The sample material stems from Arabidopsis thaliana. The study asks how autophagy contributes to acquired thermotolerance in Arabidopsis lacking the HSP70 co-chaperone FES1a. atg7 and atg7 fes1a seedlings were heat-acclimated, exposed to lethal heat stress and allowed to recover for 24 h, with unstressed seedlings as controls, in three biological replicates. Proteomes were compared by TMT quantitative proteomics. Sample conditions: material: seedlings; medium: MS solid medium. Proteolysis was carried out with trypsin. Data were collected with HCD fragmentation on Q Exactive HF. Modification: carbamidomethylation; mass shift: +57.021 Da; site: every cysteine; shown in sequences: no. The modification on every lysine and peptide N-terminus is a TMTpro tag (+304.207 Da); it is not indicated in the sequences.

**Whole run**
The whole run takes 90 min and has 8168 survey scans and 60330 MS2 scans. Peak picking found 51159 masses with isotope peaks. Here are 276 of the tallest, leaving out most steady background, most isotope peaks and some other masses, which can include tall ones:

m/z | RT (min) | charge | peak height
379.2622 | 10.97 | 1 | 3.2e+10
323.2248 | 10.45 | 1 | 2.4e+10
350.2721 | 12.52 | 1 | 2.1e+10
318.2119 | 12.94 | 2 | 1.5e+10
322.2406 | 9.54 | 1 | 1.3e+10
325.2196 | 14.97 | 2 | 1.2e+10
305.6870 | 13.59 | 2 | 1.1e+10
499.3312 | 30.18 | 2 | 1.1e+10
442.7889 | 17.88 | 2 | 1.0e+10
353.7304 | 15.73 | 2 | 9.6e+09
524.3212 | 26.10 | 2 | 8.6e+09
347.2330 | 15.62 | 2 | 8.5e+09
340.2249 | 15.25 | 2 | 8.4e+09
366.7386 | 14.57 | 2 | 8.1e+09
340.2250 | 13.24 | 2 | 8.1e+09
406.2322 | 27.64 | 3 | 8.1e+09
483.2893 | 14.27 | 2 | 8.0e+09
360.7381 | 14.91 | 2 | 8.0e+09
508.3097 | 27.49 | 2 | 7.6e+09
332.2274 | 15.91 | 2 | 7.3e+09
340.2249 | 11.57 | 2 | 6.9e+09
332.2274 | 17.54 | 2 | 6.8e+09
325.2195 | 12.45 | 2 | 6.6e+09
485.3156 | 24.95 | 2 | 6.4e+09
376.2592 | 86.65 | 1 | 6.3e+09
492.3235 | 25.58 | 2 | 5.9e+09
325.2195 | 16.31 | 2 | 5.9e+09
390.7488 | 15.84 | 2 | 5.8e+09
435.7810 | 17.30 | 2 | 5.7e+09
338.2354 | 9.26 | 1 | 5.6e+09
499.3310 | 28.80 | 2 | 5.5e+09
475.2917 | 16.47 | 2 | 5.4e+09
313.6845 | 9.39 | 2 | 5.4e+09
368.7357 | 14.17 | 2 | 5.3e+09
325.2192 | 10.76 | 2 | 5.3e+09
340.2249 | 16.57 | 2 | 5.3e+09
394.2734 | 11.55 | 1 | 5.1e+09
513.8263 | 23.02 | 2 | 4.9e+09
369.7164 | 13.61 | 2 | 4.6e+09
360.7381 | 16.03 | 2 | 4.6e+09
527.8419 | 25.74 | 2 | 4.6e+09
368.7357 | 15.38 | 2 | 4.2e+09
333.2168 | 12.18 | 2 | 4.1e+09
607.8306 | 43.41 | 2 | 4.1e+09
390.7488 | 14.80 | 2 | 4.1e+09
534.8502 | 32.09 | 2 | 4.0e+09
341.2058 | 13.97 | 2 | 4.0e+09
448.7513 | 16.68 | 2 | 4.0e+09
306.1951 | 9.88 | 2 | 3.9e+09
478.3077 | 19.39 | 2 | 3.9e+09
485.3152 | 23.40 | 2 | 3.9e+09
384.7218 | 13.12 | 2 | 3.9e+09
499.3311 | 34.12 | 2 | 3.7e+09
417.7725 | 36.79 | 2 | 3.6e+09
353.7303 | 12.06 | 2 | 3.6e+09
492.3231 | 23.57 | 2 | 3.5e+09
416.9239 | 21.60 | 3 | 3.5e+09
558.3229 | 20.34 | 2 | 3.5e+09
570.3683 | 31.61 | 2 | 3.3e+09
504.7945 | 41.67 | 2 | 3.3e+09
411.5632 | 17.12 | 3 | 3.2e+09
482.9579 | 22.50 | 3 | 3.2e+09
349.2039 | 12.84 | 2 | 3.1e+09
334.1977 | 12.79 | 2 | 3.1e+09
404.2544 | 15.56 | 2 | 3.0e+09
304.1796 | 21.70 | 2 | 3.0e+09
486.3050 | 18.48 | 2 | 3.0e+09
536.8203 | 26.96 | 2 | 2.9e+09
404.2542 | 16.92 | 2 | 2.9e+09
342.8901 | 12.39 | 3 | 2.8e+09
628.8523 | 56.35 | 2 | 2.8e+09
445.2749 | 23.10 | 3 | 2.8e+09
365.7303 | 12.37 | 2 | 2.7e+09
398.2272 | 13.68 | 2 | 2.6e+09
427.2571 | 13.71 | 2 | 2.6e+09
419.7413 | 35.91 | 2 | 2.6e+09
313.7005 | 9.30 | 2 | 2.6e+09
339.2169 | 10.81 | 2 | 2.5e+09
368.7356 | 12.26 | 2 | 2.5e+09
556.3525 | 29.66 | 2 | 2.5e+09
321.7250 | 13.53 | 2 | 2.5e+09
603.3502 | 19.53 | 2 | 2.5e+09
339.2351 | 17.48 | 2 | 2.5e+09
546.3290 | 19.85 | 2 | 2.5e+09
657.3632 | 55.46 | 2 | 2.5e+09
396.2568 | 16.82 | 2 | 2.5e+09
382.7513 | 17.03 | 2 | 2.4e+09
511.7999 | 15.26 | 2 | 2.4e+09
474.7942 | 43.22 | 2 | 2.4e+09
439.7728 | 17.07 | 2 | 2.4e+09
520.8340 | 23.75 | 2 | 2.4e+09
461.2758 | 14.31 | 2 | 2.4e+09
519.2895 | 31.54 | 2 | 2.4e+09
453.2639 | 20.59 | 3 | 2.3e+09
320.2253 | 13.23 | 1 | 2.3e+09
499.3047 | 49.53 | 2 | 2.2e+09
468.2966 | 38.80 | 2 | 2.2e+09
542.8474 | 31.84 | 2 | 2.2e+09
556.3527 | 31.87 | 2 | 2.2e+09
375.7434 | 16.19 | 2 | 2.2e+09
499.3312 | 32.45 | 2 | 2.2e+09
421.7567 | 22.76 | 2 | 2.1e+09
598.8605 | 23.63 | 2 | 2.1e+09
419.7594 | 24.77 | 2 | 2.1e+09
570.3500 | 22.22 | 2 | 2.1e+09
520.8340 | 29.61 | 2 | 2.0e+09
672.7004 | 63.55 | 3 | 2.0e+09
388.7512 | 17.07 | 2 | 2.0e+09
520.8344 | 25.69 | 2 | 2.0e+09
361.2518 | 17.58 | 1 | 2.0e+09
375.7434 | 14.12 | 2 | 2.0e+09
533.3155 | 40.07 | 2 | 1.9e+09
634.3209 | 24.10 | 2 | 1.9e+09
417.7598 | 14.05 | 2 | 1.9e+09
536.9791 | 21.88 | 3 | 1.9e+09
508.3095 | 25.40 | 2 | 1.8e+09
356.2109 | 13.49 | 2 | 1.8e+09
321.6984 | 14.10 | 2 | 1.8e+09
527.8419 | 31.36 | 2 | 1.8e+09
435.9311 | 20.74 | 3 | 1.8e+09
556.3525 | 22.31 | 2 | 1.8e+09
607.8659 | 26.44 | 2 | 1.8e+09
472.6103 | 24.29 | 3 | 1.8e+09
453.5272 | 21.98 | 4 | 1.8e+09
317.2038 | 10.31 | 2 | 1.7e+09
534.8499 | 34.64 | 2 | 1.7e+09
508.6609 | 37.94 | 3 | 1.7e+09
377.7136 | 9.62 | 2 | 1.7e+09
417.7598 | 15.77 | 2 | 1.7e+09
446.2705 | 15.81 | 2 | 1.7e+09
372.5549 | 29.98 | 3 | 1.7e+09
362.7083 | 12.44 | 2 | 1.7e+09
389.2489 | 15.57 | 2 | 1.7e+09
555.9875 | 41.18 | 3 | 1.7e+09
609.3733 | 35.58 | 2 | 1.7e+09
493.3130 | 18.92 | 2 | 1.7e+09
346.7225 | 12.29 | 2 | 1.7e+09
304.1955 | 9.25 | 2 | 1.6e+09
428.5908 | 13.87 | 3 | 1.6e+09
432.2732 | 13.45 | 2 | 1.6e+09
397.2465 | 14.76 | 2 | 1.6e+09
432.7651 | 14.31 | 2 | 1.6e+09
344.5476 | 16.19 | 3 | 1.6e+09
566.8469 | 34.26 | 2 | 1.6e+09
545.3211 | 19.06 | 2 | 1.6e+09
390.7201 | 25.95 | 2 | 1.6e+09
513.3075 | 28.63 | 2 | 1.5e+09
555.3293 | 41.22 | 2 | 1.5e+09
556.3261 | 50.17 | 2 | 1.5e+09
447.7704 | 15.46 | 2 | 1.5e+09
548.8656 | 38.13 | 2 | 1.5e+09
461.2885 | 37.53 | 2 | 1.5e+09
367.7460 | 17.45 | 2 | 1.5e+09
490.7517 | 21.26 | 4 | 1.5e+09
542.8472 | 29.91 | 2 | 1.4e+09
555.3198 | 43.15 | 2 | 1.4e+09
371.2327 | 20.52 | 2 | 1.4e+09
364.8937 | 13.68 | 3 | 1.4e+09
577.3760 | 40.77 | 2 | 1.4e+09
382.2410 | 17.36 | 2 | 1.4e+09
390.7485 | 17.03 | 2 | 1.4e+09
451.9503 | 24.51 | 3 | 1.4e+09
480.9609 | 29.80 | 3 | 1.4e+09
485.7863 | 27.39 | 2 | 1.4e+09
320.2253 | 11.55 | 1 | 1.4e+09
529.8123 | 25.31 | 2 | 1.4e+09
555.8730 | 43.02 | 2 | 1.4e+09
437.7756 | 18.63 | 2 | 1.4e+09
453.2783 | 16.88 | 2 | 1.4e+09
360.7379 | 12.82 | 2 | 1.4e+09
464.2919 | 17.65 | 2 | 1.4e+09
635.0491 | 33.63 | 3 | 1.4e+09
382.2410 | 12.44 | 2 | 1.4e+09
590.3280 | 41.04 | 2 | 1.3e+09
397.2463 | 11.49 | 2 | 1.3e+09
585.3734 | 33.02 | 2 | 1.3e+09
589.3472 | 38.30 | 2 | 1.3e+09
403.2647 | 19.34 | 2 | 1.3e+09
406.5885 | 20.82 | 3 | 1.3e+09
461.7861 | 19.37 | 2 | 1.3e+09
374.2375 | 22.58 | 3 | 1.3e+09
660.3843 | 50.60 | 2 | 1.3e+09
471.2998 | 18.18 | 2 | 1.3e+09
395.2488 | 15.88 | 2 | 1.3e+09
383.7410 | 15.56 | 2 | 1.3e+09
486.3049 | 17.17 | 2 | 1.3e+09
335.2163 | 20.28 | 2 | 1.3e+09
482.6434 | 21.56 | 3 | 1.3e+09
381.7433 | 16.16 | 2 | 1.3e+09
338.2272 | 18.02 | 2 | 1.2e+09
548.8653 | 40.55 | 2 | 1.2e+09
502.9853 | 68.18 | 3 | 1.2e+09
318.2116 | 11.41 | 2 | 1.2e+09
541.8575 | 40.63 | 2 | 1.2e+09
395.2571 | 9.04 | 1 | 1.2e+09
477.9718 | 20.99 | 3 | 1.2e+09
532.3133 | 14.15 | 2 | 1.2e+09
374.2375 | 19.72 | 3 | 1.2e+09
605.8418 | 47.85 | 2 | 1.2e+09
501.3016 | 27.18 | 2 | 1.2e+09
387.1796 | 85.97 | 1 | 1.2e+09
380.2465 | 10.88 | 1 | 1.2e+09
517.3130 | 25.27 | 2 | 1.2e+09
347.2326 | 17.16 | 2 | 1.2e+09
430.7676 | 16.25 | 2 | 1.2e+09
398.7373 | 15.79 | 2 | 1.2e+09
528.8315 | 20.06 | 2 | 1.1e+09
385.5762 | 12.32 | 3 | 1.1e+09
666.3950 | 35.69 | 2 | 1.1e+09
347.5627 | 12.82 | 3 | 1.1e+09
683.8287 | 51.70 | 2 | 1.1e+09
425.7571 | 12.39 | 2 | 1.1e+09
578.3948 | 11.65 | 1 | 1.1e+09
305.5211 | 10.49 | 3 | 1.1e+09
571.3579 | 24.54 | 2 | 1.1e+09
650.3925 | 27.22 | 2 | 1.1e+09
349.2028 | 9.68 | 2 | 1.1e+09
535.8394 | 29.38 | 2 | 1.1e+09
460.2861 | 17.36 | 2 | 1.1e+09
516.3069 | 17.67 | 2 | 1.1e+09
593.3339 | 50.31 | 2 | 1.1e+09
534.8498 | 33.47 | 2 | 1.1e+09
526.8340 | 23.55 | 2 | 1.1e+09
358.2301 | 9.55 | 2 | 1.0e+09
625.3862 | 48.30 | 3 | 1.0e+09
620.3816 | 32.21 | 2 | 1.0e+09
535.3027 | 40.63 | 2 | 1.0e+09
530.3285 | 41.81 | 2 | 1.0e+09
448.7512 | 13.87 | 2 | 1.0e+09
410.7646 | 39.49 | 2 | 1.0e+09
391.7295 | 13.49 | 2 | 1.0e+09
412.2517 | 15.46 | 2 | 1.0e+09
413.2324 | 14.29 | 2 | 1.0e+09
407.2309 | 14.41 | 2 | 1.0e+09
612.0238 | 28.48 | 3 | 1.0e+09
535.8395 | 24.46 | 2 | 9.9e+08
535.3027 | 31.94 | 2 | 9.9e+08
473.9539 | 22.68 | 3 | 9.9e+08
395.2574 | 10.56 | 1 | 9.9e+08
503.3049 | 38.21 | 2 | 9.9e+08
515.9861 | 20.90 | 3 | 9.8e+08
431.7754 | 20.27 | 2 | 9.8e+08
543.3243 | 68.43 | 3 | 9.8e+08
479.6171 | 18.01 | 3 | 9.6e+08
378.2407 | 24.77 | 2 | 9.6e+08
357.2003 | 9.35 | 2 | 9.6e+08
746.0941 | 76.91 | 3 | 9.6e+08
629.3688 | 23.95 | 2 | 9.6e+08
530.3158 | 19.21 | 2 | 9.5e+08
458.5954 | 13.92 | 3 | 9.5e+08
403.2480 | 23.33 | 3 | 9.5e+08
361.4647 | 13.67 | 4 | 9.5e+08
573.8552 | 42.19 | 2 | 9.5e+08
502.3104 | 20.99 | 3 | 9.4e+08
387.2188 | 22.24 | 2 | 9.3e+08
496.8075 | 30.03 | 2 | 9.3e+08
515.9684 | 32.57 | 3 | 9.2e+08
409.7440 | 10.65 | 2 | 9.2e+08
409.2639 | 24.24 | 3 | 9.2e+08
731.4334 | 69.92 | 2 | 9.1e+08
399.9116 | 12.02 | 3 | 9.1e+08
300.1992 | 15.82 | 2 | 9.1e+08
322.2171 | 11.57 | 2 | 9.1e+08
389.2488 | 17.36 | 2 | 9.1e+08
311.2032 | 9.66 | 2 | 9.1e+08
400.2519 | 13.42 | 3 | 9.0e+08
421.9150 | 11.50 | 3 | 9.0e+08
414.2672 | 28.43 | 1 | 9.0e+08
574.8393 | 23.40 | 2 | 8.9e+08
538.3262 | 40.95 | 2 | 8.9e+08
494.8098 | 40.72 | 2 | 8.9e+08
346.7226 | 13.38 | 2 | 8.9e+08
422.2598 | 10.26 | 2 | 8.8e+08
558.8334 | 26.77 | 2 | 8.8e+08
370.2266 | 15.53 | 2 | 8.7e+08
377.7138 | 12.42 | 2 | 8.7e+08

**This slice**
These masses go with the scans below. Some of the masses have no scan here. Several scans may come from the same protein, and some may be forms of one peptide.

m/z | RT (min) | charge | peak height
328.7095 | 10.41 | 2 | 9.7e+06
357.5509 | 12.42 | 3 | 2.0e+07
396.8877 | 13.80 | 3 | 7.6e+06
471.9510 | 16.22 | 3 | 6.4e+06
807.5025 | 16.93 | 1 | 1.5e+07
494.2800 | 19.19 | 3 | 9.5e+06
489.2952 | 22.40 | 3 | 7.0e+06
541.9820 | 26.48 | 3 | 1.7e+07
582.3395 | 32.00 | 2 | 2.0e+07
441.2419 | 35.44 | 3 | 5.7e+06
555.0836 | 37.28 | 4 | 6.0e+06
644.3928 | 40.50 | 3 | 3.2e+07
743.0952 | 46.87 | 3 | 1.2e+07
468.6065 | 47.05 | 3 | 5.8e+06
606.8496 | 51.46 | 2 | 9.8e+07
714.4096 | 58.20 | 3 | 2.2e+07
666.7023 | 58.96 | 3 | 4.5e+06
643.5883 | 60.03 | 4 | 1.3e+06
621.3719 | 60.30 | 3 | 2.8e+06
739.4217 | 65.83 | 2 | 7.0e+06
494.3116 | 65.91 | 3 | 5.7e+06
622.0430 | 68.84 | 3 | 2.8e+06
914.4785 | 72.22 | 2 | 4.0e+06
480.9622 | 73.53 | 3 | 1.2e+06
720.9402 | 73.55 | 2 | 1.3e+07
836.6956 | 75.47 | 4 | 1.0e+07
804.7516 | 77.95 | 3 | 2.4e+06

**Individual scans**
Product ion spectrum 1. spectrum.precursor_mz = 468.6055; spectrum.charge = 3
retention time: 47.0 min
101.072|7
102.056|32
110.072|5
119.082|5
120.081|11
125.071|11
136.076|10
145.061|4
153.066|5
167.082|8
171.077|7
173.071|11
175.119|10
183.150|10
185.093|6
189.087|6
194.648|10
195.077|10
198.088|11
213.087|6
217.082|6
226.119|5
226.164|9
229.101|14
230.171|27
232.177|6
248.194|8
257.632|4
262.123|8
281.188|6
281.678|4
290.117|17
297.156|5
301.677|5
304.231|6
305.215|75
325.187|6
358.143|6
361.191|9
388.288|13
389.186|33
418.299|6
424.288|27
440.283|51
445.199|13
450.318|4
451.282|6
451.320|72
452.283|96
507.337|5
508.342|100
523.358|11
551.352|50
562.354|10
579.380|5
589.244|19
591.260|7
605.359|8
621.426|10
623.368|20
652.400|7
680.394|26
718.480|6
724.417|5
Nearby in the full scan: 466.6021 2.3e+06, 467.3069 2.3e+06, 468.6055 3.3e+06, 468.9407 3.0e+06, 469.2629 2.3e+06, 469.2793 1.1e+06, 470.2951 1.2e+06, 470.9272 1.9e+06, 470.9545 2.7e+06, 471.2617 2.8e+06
Fragment ions:
mz,ion
102.06,imm E
120.08,imm F
189.09,int(TD-CO)
217.08,int(TD)
226.16,y1²⁺
305.22,tag ion
424.29,a1
451.32,y1
452.28,b1
508.34,y2
523.36,a2
551.35,b2
605.36,y3-H2O
623.37,y3
652.40,a3
680.39,b3
724.42,y4
Best candidate: FVETDGK [near certain, 98%]
From: Dolichyl-diphosphooligosaccharide--protein glycosyltransferase subunit STT3A (STT3A, Q93ZY3)

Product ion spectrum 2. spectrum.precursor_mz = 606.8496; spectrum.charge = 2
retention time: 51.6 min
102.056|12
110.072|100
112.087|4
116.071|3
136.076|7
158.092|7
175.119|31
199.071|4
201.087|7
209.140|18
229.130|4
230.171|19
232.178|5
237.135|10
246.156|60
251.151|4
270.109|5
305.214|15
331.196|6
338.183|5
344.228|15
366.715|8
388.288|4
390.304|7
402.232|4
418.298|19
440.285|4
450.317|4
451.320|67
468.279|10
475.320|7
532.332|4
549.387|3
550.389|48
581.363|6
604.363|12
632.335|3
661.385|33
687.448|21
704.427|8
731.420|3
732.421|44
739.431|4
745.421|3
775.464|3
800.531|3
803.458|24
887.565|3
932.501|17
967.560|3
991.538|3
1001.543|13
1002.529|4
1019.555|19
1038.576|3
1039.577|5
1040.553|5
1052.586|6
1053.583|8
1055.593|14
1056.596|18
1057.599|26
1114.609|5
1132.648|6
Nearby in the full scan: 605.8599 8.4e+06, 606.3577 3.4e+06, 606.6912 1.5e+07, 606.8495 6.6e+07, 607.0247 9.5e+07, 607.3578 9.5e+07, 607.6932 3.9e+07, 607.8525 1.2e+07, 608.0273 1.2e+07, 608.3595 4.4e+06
Fragment ions:
mz,ion
112.09,imm R-NH3
136.08,imm Y
158.09,y1-NH3
175.12,y1
229.13,y2-NH3
246.16,y2
305.21,tag ion
440.29,a1
468.28,b1
581.36,b2
632.34,y6
739.43,b4
745.42,y7
1038.58,b7
Best candidate: YITGLDAR [near certain, 98%]
From: Protein ILITYHIA (ILA, F4I893)
Probable co-eluting peptide: LGEGAAESLHVK/3 at m/z 607.02, with y1 451.32, b2 475.32, y2 550.39, b3 604.36, b4 661.39, y3 687.45, b5 732.42, y4 800.53, b6 803.46, y5 887.57, b7 932.50

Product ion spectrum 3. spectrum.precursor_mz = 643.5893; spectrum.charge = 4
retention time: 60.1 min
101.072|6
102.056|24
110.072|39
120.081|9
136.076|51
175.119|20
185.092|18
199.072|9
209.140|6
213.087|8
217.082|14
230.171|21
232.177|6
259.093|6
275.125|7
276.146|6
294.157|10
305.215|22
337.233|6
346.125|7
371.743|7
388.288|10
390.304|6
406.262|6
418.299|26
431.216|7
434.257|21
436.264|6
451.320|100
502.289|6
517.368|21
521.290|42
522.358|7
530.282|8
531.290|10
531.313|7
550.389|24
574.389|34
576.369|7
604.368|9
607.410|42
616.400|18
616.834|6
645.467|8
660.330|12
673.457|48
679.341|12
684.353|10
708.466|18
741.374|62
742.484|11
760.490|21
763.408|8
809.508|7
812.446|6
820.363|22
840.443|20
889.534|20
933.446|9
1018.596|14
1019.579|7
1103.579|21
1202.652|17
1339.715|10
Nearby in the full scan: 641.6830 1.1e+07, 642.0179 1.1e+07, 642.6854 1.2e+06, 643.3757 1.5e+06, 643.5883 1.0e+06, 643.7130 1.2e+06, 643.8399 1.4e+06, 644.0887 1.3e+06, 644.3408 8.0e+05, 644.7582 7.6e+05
Fragment ions:
mz,ion
102.06,imm E
110.07,imm H
136.08,imm Y
175.12,y1
294.16,int(GVH)
305.22,tag ion
406.26,b1
431.22,int(GVHH)
521.29,b2
531.29,y4
616.83,b9²⁺
660.33,y5
684.35,b3
741.37,b4
763.41,b12²⁺
812.45,a5
820.36,y6
840.44,b5
933.45,y7
Best candidate: TDYGVVGVHHVGLLCENLER [near certain, 99%]
From: At5g57040 (GLXI-LIKE, Q9LTR8)

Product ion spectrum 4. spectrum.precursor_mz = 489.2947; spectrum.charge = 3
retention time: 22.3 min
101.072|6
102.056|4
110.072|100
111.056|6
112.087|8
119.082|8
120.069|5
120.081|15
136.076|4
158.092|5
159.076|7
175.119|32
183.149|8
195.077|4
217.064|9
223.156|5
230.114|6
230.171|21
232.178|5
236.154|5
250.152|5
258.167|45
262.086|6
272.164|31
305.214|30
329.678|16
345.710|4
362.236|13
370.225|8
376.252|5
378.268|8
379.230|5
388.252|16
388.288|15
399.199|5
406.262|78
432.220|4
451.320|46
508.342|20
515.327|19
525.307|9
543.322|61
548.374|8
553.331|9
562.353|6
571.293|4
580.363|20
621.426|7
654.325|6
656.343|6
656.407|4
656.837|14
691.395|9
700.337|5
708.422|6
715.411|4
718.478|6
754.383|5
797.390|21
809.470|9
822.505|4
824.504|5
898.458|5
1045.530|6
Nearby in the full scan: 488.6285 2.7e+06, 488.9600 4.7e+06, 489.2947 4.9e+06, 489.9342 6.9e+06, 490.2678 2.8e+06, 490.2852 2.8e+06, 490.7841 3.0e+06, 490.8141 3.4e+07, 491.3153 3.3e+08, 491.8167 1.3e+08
Fragment ions:
mz,ion
101.07,imm Q
102.06,imm E
110.07,imm H
230.11,int(TQ)
272.16,b2²⁺
305.21,tag ion
345.71,y3-H2O²⁺
370.23,b4-H2O²⁺
378.27,a1
379.23,b4²⁺
406.26,b1
451.32,y1
515.33,a2
525.31,b2-H2O
543.32,b2
562.35,y2-H2O
580.36,y2
656.41,b3
691.40,y3-NH3
708.42,y3
809.47,y4
Best candidate: THITQEK via the M+1 peak [near certain, 99%]
From: DEAD-box ATP-dependent RNA helicase 39 (RH39, Q56X76)

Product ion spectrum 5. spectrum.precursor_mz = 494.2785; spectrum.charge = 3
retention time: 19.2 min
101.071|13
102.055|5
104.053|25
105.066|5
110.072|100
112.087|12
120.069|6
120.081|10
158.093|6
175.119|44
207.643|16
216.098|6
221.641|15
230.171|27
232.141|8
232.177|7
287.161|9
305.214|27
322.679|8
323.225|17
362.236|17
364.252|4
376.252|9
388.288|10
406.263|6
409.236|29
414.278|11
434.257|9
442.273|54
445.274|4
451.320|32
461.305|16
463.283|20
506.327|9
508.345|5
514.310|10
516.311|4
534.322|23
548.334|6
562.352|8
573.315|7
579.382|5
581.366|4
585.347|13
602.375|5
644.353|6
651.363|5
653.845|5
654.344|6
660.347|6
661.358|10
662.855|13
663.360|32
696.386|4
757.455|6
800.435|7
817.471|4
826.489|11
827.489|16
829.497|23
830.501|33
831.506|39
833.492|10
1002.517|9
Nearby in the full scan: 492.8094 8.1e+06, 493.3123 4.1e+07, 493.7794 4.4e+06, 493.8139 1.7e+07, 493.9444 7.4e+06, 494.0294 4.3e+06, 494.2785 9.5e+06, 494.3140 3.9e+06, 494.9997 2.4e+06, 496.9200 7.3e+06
Fragment ions:
mz,ion
101.07,imm Q
112.09,imm R-NH3
158.09,y1-NH3
175.12,y1
305.21,tag ion
362.24,b1
409.24,y7²⁺
461.31,b2
514.31,y4-NH3
548.33,b3
585.35,y5-NH3
602.38,y5
644.35,b10-H2O²⁺
663.36,b4
800.44,y7-NH3
817.47,y7
Best candidate: GVSDSQASIRR via the M+1 peak [near certain, 99%]
From: Protein ILITYHIA (ILA, F4I893)

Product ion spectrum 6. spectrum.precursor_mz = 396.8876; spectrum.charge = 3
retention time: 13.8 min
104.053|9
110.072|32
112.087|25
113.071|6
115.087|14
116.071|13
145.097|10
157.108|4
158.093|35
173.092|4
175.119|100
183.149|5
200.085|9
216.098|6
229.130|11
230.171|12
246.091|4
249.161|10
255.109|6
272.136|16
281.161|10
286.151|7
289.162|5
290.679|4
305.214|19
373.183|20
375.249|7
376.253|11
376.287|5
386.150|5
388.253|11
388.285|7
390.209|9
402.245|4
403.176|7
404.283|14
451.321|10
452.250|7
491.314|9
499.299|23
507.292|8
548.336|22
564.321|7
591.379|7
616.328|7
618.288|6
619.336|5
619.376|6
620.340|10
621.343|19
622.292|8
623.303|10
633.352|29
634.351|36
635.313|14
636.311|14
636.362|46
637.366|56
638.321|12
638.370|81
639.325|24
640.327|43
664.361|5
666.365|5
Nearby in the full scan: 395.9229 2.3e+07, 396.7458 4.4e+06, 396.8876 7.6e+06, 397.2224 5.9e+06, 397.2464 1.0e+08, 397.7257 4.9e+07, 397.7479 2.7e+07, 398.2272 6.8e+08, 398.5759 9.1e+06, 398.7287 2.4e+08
Fragment ions:
mz,ion
104.05,imm M
110.07,imm H
112.09,imm R-NH3
157.11,y1-H2O
158.09,y1-NH3
175.12,y1
272.14,y2-NH3
286.15,b2-H2O²⁺
289.16,y2
305.21,tag ion
402.25,y3
452.25,b1
499.30,y4
Best candidate: M[+15.9949]HTPINR [near certain, 99%]
From: Large ribosomal subunit protein uL4m (At2g20060, A0A654EZG3)

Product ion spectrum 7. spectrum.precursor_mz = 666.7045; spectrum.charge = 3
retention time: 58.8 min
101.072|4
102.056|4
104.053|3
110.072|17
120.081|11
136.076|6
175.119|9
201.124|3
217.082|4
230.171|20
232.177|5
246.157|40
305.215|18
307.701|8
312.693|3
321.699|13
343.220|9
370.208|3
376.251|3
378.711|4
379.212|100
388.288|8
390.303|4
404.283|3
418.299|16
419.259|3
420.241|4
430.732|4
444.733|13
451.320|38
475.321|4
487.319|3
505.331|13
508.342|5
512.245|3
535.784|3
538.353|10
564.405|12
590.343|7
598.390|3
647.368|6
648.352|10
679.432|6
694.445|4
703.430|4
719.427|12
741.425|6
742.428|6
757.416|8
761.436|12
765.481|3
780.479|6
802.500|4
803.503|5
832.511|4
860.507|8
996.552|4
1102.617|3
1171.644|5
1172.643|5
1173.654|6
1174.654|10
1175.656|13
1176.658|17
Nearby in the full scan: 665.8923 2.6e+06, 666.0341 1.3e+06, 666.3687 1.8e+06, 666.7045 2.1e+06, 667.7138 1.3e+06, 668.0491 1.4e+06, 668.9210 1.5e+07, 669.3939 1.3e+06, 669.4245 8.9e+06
Fragment ions:
mz,ion
102.06,imm E
104.05,imm M
110.07,imm H
201.12,int(LS)
217.08,int(SE)
305.22,tag ion
312.69,b3-H2O²⁺
321.70,b3²⁺
370.21,b4-H2O²⁺
379.21,b4²⁺
390.30,a1
418.30,b1
444.73,b5²⁺
451.32,y1
487.32,b2-H2O
505.33,b2
535.78,b7-H2O²⁺
564.41,y2
679.43,y3
757.42,b4
780.48,y4
996.55,y6
Best candidate: LSHDMLSETDIK via the M+1 peak [near certain, 99%]
From: Protein ILITYHIA (ILA, F4I893)

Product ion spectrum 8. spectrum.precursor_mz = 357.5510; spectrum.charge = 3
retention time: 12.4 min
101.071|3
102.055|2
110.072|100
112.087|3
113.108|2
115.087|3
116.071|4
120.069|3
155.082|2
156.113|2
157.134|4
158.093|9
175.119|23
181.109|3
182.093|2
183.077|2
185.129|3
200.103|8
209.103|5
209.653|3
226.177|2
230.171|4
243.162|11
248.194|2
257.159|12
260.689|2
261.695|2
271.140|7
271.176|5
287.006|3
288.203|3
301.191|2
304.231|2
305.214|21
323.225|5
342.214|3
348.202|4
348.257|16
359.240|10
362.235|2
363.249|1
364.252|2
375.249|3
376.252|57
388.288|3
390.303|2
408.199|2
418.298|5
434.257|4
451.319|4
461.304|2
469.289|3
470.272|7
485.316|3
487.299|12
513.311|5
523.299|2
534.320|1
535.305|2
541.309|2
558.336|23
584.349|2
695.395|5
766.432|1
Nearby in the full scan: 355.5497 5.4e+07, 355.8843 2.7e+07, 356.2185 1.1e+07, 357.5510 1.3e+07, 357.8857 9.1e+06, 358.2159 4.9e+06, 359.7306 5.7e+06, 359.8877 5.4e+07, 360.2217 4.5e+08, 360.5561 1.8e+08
Fragment ions:
mz,ion
101.07,imm Q
110.07,imm H
112.09,imm R-NH3
157.13,int(AI-CO)
158.09,y1-NH3
175.12,y1
181.11,int(HA-CO)
185.13,int(AI)
200.10,int(AQ)
209.10,int(HA)
257.16,b2²⁺
271.14,int(AQA)
271.18,y2-NH3
288.20,y2
305.21,tag ion
342.21,y3-NH3
348.20,y6²⁺
348.26,a1
359.24,y3
376.25,b1
408.20,int(HAQA)
469.29,y4-H2O
470.27,y4-NH3
485.32,a2
487.30,y4
513.31,b2
541.31,y5-NH3
558.34,y5
584.35,b3
695.40,y6
Best candidate: AHAQAIR [near certain, 99%]
From: Calcium-transporting ATPase 10, plasma membrane-type (ACA10, Q9SZR1)

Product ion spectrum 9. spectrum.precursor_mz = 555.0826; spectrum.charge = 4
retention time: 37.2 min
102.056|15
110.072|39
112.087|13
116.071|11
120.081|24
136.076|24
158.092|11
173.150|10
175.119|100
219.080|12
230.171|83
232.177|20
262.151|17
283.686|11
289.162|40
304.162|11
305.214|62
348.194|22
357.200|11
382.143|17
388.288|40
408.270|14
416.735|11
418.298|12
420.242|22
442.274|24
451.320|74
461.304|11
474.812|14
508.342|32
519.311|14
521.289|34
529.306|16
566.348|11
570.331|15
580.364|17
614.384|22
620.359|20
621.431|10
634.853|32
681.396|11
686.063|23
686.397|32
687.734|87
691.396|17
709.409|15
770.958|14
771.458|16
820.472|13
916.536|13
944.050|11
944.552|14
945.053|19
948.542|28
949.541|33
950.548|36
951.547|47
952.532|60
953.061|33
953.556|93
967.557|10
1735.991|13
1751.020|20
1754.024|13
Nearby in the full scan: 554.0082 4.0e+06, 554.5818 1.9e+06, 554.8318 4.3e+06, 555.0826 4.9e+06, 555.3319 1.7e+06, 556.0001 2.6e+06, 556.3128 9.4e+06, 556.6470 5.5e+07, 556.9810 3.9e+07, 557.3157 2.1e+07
Fragment ions:
mz,ion
102.06,imm E
112.09,imm R-NH3
158.09,y1-NH3
175.12,y1
304.16,y2
305.21,tag ion
474.81,y5²⁺
521.29,b2
570.33,b5²⁺
634.85,b6²⁺
691.40,b7²⁺
Best candidate: TDKGEEIVKER via the M+1 peak [very likely, 85%]; else another sequence or form [long shot, 15%]
From: Dolichyl-diphosphooligosaccharide--protein glycosyltransferase subunit STT3A (STT3A, Q93ZY3)

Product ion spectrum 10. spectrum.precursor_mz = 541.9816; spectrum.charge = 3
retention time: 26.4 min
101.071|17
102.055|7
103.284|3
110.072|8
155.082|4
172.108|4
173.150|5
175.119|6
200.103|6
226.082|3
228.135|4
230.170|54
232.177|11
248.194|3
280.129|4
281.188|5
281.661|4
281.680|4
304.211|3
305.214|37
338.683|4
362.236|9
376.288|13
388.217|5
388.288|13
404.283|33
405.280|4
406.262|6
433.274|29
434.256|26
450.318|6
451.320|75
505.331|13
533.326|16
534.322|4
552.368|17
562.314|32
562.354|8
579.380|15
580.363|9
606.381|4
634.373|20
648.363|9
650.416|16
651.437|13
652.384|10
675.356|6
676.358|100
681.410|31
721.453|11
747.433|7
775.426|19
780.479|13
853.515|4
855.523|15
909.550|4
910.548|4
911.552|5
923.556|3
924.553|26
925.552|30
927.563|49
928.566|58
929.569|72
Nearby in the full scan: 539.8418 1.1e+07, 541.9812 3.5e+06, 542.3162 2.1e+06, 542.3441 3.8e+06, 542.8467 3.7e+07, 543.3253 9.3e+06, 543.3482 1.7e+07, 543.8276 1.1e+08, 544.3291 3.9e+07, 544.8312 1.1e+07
Fragment ions:
mz,ion
101.07,imm Q
102.06,imm E
281.68,y2-NH3²⁺
305.21,tag ion
362.24,b1
405.28,a2
433.27,b2
451.32,y1
534.32,a3
562.31,b3
562.35,y2-NH3
579.38,y2
648.36,a4
650.42,y3
676.36,b4
721.45,y4
747.43,a5
775.43,b5
Best candidate: GAENVQAAQK [near certain, 99%]
From: Protein ILITYHIA (ILA, F4I893)

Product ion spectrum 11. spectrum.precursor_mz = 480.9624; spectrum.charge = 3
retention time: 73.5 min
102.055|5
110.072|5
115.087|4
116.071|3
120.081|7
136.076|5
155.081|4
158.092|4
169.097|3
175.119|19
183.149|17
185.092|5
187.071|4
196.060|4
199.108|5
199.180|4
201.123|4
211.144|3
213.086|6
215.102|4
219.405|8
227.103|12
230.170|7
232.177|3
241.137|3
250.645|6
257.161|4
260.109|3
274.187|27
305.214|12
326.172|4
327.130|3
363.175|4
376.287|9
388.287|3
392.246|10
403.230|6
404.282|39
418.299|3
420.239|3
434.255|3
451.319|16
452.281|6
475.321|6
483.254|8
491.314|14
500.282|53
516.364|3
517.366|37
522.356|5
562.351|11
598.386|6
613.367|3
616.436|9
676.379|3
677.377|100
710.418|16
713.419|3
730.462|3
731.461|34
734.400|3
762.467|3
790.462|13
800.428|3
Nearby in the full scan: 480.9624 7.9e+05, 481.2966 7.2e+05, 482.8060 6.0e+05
Fragment ions:
mz,ion
102.06,imm E
158.09,y1-NH3
175.12,y1
183.15,int(PI-CO)
185.09,int(DP-CO)
199.11,int(PE-CO)
211.14,int(PI)
213.09,int(DP)
215.10,int(VD)
227.10,int(PE)
250.65,y4²⁺
257.16,y2-NH3
274.19,y2
305.21,tag ion
326.17,int(DPI)
376.29,a1
403.23,y3
404.28,b1
483.25,y4-NH3
500.28,y4
517.37,b2
613.37,y5
616.44,b3
710.42,y6
731.46,b4
Best candidate: VLVDPIPEVR [near certain, 99%]
From: Protein ILITYHIA (ILA, F4I893)

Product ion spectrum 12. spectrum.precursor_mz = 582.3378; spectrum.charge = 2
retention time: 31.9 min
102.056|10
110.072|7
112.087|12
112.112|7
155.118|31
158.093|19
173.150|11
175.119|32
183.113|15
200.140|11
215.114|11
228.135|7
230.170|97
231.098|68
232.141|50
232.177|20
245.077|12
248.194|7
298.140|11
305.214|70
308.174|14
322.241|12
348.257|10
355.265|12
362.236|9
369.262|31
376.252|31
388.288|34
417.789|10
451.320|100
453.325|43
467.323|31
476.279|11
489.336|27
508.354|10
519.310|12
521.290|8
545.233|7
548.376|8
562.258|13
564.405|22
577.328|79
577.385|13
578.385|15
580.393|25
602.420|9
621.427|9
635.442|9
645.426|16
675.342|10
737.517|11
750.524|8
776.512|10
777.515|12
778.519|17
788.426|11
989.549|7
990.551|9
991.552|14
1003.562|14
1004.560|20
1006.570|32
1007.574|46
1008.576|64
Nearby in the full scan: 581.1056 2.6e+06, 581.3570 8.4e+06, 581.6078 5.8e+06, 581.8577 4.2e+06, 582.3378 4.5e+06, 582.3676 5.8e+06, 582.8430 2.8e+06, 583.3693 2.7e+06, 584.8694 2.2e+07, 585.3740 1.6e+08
Fragment ions:
mz,ion
102.06,imm E
112.09,imm R-NH3
158.09,y1-NH3
175.12,y1
215.11,y2-NH3
232.14,y2
305.21,tag ion
348.26,a1
376.25,b1
489.34,b2
545.23,y6-NH3
562.26,y6
602.42,b3
675.34,y7
788.43,y8
Best candidate: AIIGGSEGR [near certain, 99%]
From: Protein ILITYHIA (ILA, F4I893)

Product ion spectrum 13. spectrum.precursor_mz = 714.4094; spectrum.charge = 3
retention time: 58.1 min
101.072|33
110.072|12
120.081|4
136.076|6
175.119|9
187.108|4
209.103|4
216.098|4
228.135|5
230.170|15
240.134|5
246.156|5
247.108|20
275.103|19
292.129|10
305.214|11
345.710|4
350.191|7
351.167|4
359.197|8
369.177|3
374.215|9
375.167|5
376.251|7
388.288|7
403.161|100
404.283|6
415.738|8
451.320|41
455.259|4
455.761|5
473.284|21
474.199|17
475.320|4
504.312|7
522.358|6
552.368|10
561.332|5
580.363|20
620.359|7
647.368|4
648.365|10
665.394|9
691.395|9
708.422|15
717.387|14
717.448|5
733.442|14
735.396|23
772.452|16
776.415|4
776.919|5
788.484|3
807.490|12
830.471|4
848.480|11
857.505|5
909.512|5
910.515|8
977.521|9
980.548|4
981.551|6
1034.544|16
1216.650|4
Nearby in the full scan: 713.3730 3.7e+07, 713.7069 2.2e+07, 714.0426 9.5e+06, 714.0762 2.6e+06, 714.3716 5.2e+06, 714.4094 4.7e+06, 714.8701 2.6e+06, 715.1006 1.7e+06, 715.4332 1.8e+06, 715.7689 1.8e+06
Fragment ions:
mz,ion
101.07,imm Q
305.21,tag ion
345.71,y3-H2O²⁺
376.25,b1
451.32,y1
504.31,b2
561.33,b3
580.36,y2
648.37,b4
691.40,y3-NH3
708.42,y3
717.39,b5-H2O
735.40,b5
807.49,y4
830.47,b6-H2O
848.48,b6
977.52,b7
1034.54,b8
1216.65,b10-H2O
Best candidate: AQGSSIEGISVVQEK via the M+1 peak [near certain, 99%]
From: At5g57040 (GLXI-LIKE, Q9LTR8)

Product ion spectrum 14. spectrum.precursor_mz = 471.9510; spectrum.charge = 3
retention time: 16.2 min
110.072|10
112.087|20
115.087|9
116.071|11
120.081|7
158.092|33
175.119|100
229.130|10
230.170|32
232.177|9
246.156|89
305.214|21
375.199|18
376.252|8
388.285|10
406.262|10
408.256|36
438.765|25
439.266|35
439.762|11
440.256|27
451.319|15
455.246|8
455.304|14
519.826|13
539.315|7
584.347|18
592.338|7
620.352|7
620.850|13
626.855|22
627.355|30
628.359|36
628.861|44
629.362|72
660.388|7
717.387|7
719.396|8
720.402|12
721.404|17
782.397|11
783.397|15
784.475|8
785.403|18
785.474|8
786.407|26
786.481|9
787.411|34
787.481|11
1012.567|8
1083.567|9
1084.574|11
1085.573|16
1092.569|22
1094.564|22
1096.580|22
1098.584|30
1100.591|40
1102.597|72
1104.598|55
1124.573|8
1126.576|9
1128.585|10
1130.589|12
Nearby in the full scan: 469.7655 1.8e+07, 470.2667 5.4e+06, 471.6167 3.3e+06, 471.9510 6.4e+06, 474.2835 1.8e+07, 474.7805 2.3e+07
Fragment ions:
mz,ion
112.09,imm R-NH3
158.09,y1-NH3
175.12,y1
229.13,y2-NH3
246.16,y2
305.21,tag ion
375.20,y3
406.26,b1
455.30,b3²⁺
519.83,b4²⁺
584.35,b5²⁺
Best candidate: TAKEEAR via the M+1 peak [near certain, 98%]
From: Protein ILITYHIA (ILA, F4I893)

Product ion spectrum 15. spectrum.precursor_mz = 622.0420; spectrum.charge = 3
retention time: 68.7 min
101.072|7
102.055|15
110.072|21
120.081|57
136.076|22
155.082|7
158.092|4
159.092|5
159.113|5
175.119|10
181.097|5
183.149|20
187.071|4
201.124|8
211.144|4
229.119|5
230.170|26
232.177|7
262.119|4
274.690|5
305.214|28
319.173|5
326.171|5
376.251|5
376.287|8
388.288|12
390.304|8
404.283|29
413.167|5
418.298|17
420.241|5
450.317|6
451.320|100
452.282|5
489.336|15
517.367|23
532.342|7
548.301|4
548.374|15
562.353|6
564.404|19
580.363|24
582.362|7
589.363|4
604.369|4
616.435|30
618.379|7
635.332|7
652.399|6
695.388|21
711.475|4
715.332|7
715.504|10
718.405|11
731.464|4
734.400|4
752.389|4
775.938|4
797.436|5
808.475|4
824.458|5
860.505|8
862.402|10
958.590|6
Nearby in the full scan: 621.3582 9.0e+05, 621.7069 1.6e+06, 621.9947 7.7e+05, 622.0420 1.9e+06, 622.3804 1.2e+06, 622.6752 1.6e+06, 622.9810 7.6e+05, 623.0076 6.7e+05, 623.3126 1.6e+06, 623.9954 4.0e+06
Fragment ions:
mz,ion
102.06,imm E
305.21,tag ion
326.17,int(PID)
376.29,a1
404.28,b1
451.32,y1
517.37,b2
562.35,y2-H2O
580.36,y2
616.44,b3
695.39,y3
715.50,b4
808.48,y4
958.59,b7
Best candidate: VLVVEGGPIDEK via the M+1 peak [near certain, 99%]
From: Large ribosomal subunit protein uL4m (At2g20060, A0A654EZG3)

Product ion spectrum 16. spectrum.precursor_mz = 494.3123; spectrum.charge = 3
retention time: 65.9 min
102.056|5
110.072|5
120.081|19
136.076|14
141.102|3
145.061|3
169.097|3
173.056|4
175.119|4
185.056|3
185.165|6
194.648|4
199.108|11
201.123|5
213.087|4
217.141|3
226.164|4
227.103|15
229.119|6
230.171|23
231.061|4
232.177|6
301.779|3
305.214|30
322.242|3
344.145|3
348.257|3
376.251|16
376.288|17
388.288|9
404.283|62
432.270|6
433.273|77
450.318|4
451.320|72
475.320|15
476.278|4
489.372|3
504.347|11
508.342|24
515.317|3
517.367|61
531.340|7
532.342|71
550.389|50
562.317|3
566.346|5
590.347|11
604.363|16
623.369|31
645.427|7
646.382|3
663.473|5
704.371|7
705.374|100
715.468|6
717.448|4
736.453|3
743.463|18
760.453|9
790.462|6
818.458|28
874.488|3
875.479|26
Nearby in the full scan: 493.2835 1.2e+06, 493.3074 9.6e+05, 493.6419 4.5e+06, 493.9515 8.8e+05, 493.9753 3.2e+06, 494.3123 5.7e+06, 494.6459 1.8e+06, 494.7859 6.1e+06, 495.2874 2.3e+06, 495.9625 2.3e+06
Fragment ions:
mz,ion
226.16,y1²⁺
305.21,tag ion
344.15,int(DDL)
348.26,a1
376.25,b1
451.32,y1
475.32,b2
550.39,y2
590.35,b3
663.47,y3
705.37,b4
790.46,a5
818.46,b5
Best candidate: AVDDLIVK [near certain, 99%]
From: Protein ILITYHIA (ILA, F4I893)

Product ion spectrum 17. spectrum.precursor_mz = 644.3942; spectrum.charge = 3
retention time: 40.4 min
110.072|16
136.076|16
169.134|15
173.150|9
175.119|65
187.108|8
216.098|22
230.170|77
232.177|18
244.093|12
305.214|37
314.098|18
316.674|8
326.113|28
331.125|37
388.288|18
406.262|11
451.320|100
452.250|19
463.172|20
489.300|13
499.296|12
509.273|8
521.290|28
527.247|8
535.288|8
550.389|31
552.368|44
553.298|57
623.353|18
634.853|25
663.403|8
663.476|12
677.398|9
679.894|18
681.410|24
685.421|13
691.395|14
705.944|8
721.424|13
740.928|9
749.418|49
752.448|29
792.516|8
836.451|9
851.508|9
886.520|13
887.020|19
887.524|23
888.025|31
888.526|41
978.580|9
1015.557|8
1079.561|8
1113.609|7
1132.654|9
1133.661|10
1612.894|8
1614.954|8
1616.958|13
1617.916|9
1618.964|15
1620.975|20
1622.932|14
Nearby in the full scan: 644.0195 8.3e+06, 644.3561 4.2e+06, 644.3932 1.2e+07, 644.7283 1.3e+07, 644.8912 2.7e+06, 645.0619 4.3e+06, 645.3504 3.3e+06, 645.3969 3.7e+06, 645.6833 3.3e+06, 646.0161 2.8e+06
Fragment ions:
mz,ion
305.21,tag ion
406.26,b1
451.32,y1
521.29,b2
550.39,y2
634.85,b6²⁺
663.48,y3
691.40,b7²⁺
705.94,y7²⁺
740.93,b8²⁺
792.52,y4
978.58,y6
Best candidate: TDKGEEIVK [near certain, 99%]
From: Dolichyl-diphosphooligosaccharide--protein glycosyltransferase subunit STT3A (STT3A, Q93ZY3)

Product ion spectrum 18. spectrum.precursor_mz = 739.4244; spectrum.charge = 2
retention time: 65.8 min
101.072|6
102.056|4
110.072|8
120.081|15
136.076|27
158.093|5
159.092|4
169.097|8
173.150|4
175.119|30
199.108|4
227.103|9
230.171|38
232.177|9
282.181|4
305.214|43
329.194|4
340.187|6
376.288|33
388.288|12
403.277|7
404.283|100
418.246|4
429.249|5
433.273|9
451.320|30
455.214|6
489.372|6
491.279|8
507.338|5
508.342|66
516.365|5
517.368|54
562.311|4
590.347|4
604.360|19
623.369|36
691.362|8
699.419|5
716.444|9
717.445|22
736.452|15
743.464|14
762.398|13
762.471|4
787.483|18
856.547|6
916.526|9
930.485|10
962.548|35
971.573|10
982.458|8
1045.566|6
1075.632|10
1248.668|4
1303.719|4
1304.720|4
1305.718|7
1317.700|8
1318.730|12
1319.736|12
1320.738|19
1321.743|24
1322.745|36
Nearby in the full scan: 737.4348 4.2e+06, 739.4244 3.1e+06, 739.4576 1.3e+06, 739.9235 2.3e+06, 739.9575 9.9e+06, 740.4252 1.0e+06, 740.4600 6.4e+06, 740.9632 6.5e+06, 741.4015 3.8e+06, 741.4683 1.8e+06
Fragment ions:
mz,ion
101.07,imm Q
102.06,imm E
120.08,imm F
158.09,y1-NH3
175.12,y1
305.21,tag ion
418.25,y3-NH3
433.27,b1
562.31,b2
691.36,b3
699.42,y6-NH3
716.44,y6
762.40,b4
787.48,y7
916.53,y8
930.49,b6
1045.57,y9
1303.72,b9
1304.72,b9 M+1
Best candidate: QEEAPALFLR [near certain, 99%]
From: Protein ILITYHIA (ILA, F4I893)

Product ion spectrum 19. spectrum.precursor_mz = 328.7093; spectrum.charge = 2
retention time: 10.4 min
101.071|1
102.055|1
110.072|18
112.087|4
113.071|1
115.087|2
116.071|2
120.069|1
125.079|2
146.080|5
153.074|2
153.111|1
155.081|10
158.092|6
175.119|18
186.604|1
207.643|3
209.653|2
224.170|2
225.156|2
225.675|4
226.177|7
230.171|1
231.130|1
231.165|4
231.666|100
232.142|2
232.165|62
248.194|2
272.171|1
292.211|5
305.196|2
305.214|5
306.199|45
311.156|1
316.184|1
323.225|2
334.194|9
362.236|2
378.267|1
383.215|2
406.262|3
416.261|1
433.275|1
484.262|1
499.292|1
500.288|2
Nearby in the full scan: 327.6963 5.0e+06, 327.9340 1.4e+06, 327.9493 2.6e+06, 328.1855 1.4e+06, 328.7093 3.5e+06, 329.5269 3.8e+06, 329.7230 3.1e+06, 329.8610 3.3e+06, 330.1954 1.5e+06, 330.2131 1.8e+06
Fragment ions: -
Best candidate: no peptide assigned

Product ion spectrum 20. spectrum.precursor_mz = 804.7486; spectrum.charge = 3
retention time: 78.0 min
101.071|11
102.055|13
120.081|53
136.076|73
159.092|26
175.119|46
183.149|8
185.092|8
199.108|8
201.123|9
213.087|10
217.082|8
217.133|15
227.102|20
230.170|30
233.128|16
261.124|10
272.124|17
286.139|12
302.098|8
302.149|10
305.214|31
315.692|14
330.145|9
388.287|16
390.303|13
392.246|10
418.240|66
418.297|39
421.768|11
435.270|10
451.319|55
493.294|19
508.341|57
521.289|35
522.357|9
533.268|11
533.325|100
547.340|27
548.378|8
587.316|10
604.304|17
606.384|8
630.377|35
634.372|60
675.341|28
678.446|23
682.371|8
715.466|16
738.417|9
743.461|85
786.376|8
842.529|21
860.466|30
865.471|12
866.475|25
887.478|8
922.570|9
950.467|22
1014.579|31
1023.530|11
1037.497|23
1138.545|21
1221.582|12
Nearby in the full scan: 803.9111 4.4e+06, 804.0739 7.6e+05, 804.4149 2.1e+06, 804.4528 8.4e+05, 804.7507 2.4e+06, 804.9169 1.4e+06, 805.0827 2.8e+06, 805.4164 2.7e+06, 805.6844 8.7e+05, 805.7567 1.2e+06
Fragment ions:
mz,ion
101.07,imm Q
120.08,imm F
175.12,y1
185.09,int(DP-CO)
213.09,int(DP)
272.12,int(VGD)
286.14,int(GDL)
305.21,tag ion
390.30,a1
418.24,y4
418.30,b1
533.27,y5
533.33,b2
604.30,y6
630.38,b3
675.34,y7
715.47,a4
743.46,b4
786.38,y8-NH3
842.53,b5
950.47,y9
1014.58,b7
1037.50,y10
1138.55,y11
1221.58,y12-CH4SO
Best candidate: IDPLVGDLM[+15.9949]TSFQAADSGVR [near certain, 99%]
From: Protein ILITYHIA (ILA, F4I893)

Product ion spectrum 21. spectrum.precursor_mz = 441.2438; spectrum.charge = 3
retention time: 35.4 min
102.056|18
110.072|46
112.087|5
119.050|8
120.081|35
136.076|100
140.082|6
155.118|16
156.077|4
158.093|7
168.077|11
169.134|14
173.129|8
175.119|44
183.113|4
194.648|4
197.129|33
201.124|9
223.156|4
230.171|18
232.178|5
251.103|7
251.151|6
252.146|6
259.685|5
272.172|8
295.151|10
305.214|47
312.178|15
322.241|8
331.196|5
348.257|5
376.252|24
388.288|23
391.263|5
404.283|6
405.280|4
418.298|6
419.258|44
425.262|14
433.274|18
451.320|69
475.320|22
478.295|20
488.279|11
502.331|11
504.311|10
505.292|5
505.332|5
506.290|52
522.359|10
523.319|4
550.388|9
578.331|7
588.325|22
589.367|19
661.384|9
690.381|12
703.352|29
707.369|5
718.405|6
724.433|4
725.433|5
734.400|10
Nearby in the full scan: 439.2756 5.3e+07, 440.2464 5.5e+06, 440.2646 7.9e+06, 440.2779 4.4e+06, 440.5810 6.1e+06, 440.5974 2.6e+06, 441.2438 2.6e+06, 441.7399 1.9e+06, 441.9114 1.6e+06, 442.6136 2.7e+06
Fragment ions:
mz,ion
110.07,imm H
112.09,imm R-NH3
136.08,imm Y
158.09,y1-NH3
173.13,int(SI-CO)
175.12,y1
183.11,int(SI-H2O)
201.12,int(SI)
223.16,int(LH-CO)
251.15,int(LH)
295.15,y2-NH3
305.21,tag ion
312.18,y2
391.26,a1
419.26,b1
425.26,y3
478.30,a2
488.28,b2-H2O
506.29,b2
588.33,y4
703.35,y5
734.40,b4
Best candidate: NSIDYLHR [near certain, 99%]
From: DEAD-box ATP-dependent RNA helicase 39 (RH39, Q56X76)

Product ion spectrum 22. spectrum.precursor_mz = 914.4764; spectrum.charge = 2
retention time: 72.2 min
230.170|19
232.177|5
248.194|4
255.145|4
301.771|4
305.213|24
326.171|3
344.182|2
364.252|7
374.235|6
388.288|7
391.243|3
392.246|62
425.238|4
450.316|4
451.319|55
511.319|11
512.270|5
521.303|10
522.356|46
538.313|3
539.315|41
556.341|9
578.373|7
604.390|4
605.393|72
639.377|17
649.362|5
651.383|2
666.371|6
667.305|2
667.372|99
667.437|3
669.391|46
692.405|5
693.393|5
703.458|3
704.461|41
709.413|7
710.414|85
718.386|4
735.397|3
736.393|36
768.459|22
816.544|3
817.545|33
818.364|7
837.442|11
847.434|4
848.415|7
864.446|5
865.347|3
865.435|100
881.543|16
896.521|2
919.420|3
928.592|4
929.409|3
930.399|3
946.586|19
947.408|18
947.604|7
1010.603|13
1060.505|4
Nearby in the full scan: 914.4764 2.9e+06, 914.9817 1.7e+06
Fragment ions: -
Best candidate: unidentified

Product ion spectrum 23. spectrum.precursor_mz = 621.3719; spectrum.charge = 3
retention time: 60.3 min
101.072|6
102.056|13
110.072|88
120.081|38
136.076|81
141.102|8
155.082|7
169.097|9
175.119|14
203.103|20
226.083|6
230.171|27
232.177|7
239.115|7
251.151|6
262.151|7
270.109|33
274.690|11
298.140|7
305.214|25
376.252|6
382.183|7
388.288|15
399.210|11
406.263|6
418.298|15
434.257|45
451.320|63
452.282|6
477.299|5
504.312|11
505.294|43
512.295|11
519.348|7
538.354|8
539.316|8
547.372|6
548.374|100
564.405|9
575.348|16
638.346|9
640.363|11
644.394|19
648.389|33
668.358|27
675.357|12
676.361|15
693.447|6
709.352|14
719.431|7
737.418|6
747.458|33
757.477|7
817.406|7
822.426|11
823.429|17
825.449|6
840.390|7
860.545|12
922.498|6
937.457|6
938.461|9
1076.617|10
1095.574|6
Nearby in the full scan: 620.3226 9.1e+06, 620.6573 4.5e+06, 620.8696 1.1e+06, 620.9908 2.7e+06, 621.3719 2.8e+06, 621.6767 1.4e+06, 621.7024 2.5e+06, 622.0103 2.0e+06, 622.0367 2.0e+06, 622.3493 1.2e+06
Fragment ions:
mz,ion
102.06,imm E
110.07,imm H
274.69,y2²⁺
305.21,tag ion
418.30,b1
451.32,y1
519.35,b2
548.37,y2
648.39,b3
747.46,b4
860.55,b5
1076.62,b7
Best candidate: LTEVLTDTHPK [very likely, 90%]
From: a variant or close relative of Protein ILITYHIA (ILA, F4I893)

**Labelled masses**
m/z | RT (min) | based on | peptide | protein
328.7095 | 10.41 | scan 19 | no label | -
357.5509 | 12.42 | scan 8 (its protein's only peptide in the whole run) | AHAQAIR | ACA10 (rests on one peptide)
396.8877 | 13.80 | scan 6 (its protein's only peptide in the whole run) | M[+15.9949]HTPINR | Large ribosomal subunit protein uL4m (A0A654EZG3) (rests on one peptide)
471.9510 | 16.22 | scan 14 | TAKEEAR via the M+1 peak | ILA
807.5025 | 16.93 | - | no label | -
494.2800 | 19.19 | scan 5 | GVSDSQASIRR via the M+1 peak | ILA
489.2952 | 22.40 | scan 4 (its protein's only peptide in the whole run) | THITQEK via the M+1 peak | RH39 (rests on one peptide)
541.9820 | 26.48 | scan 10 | GAENVQAAQK | ILA
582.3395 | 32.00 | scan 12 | AIIGGSEGR | ILA
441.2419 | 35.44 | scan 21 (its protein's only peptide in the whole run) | NSIDYLHR | RH39 (rests on one peptide)
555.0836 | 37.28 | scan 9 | TDKGEEIVKER via the M+1 peak | STT3A
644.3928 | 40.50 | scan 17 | TDKGEEIVK | STT3A
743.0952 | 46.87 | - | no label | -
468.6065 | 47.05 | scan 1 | FVETDGK | STT3A
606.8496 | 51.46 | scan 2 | YITGLDAR | ILA
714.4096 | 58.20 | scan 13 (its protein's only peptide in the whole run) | AQGSSIEGISVVQEK via the M+1 peak | GLXI-LIKE (rests on one peptide)
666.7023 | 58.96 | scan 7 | LSHDMLSETDIK via the M+1 peak | ILA
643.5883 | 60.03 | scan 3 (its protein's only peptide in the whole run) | TDYGVVGVHHVGLLCENLER | GLXI-LIKE (rests on one peptide)
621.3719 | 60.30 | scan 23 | LTEVLTDTHPK | a variant or close relative of ILA
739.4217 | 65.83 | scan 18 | QEEAPALFLR | ILA
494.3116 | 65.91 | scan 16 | AVDDLIVK | ILA
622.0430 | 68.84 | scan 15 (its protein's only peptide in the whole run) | VLVVEGGPIDEK via the M+1 peak | Large ribosomal subunit protein uL4m (A0A654EZG3) (rests on one peptide)
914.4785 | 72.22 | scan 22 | no label | -
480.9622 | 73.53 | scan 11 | VLVDPIPEVR | ILA
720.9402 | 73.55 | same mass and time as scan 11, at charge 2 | VLVDPIPEVR | ILA
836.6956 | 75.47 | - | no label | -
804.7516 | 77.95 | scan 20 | IDPLVGDLM[+15.9949]TSFQAADSGVR | ILA

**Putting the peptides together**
- Scans 1, 9 and 17: 3 peptides of Dolichyl-diphosphooligosaccharide--protein glycosyltransferase subunit STT3A (STT3A, Q93ZY3). These scans cover residues 474-484 and 704-710 of its 779 residues.
- Scans 2, 5, 7, 10, 11, 12, 14, 16, 18, 20 and 23: 11 peptides of Protein ILITYHIA (ILA, F4I893) or of its close relatives.
- Scans 3 and 13: 2 peptides of At5g57040 (GLXI-LIKE, Q9LTR8). These scans cover residues 52-66 and 72-91 of its 197 residues.
- Scans 4 and 21: 2 peptides of DEAD-box ATP-dependent RNA helicase 39 (RH39, Q56X76). These scans cover residues 451-458 and 511-517 of its 621 residues.
- Scans 6 and 15: 2 peptides of Large ribosomal subunit protein uL4m (At2g20060, A0A654EZG3). These scans cover residues 239-250 and 294-300 of its 300 residues.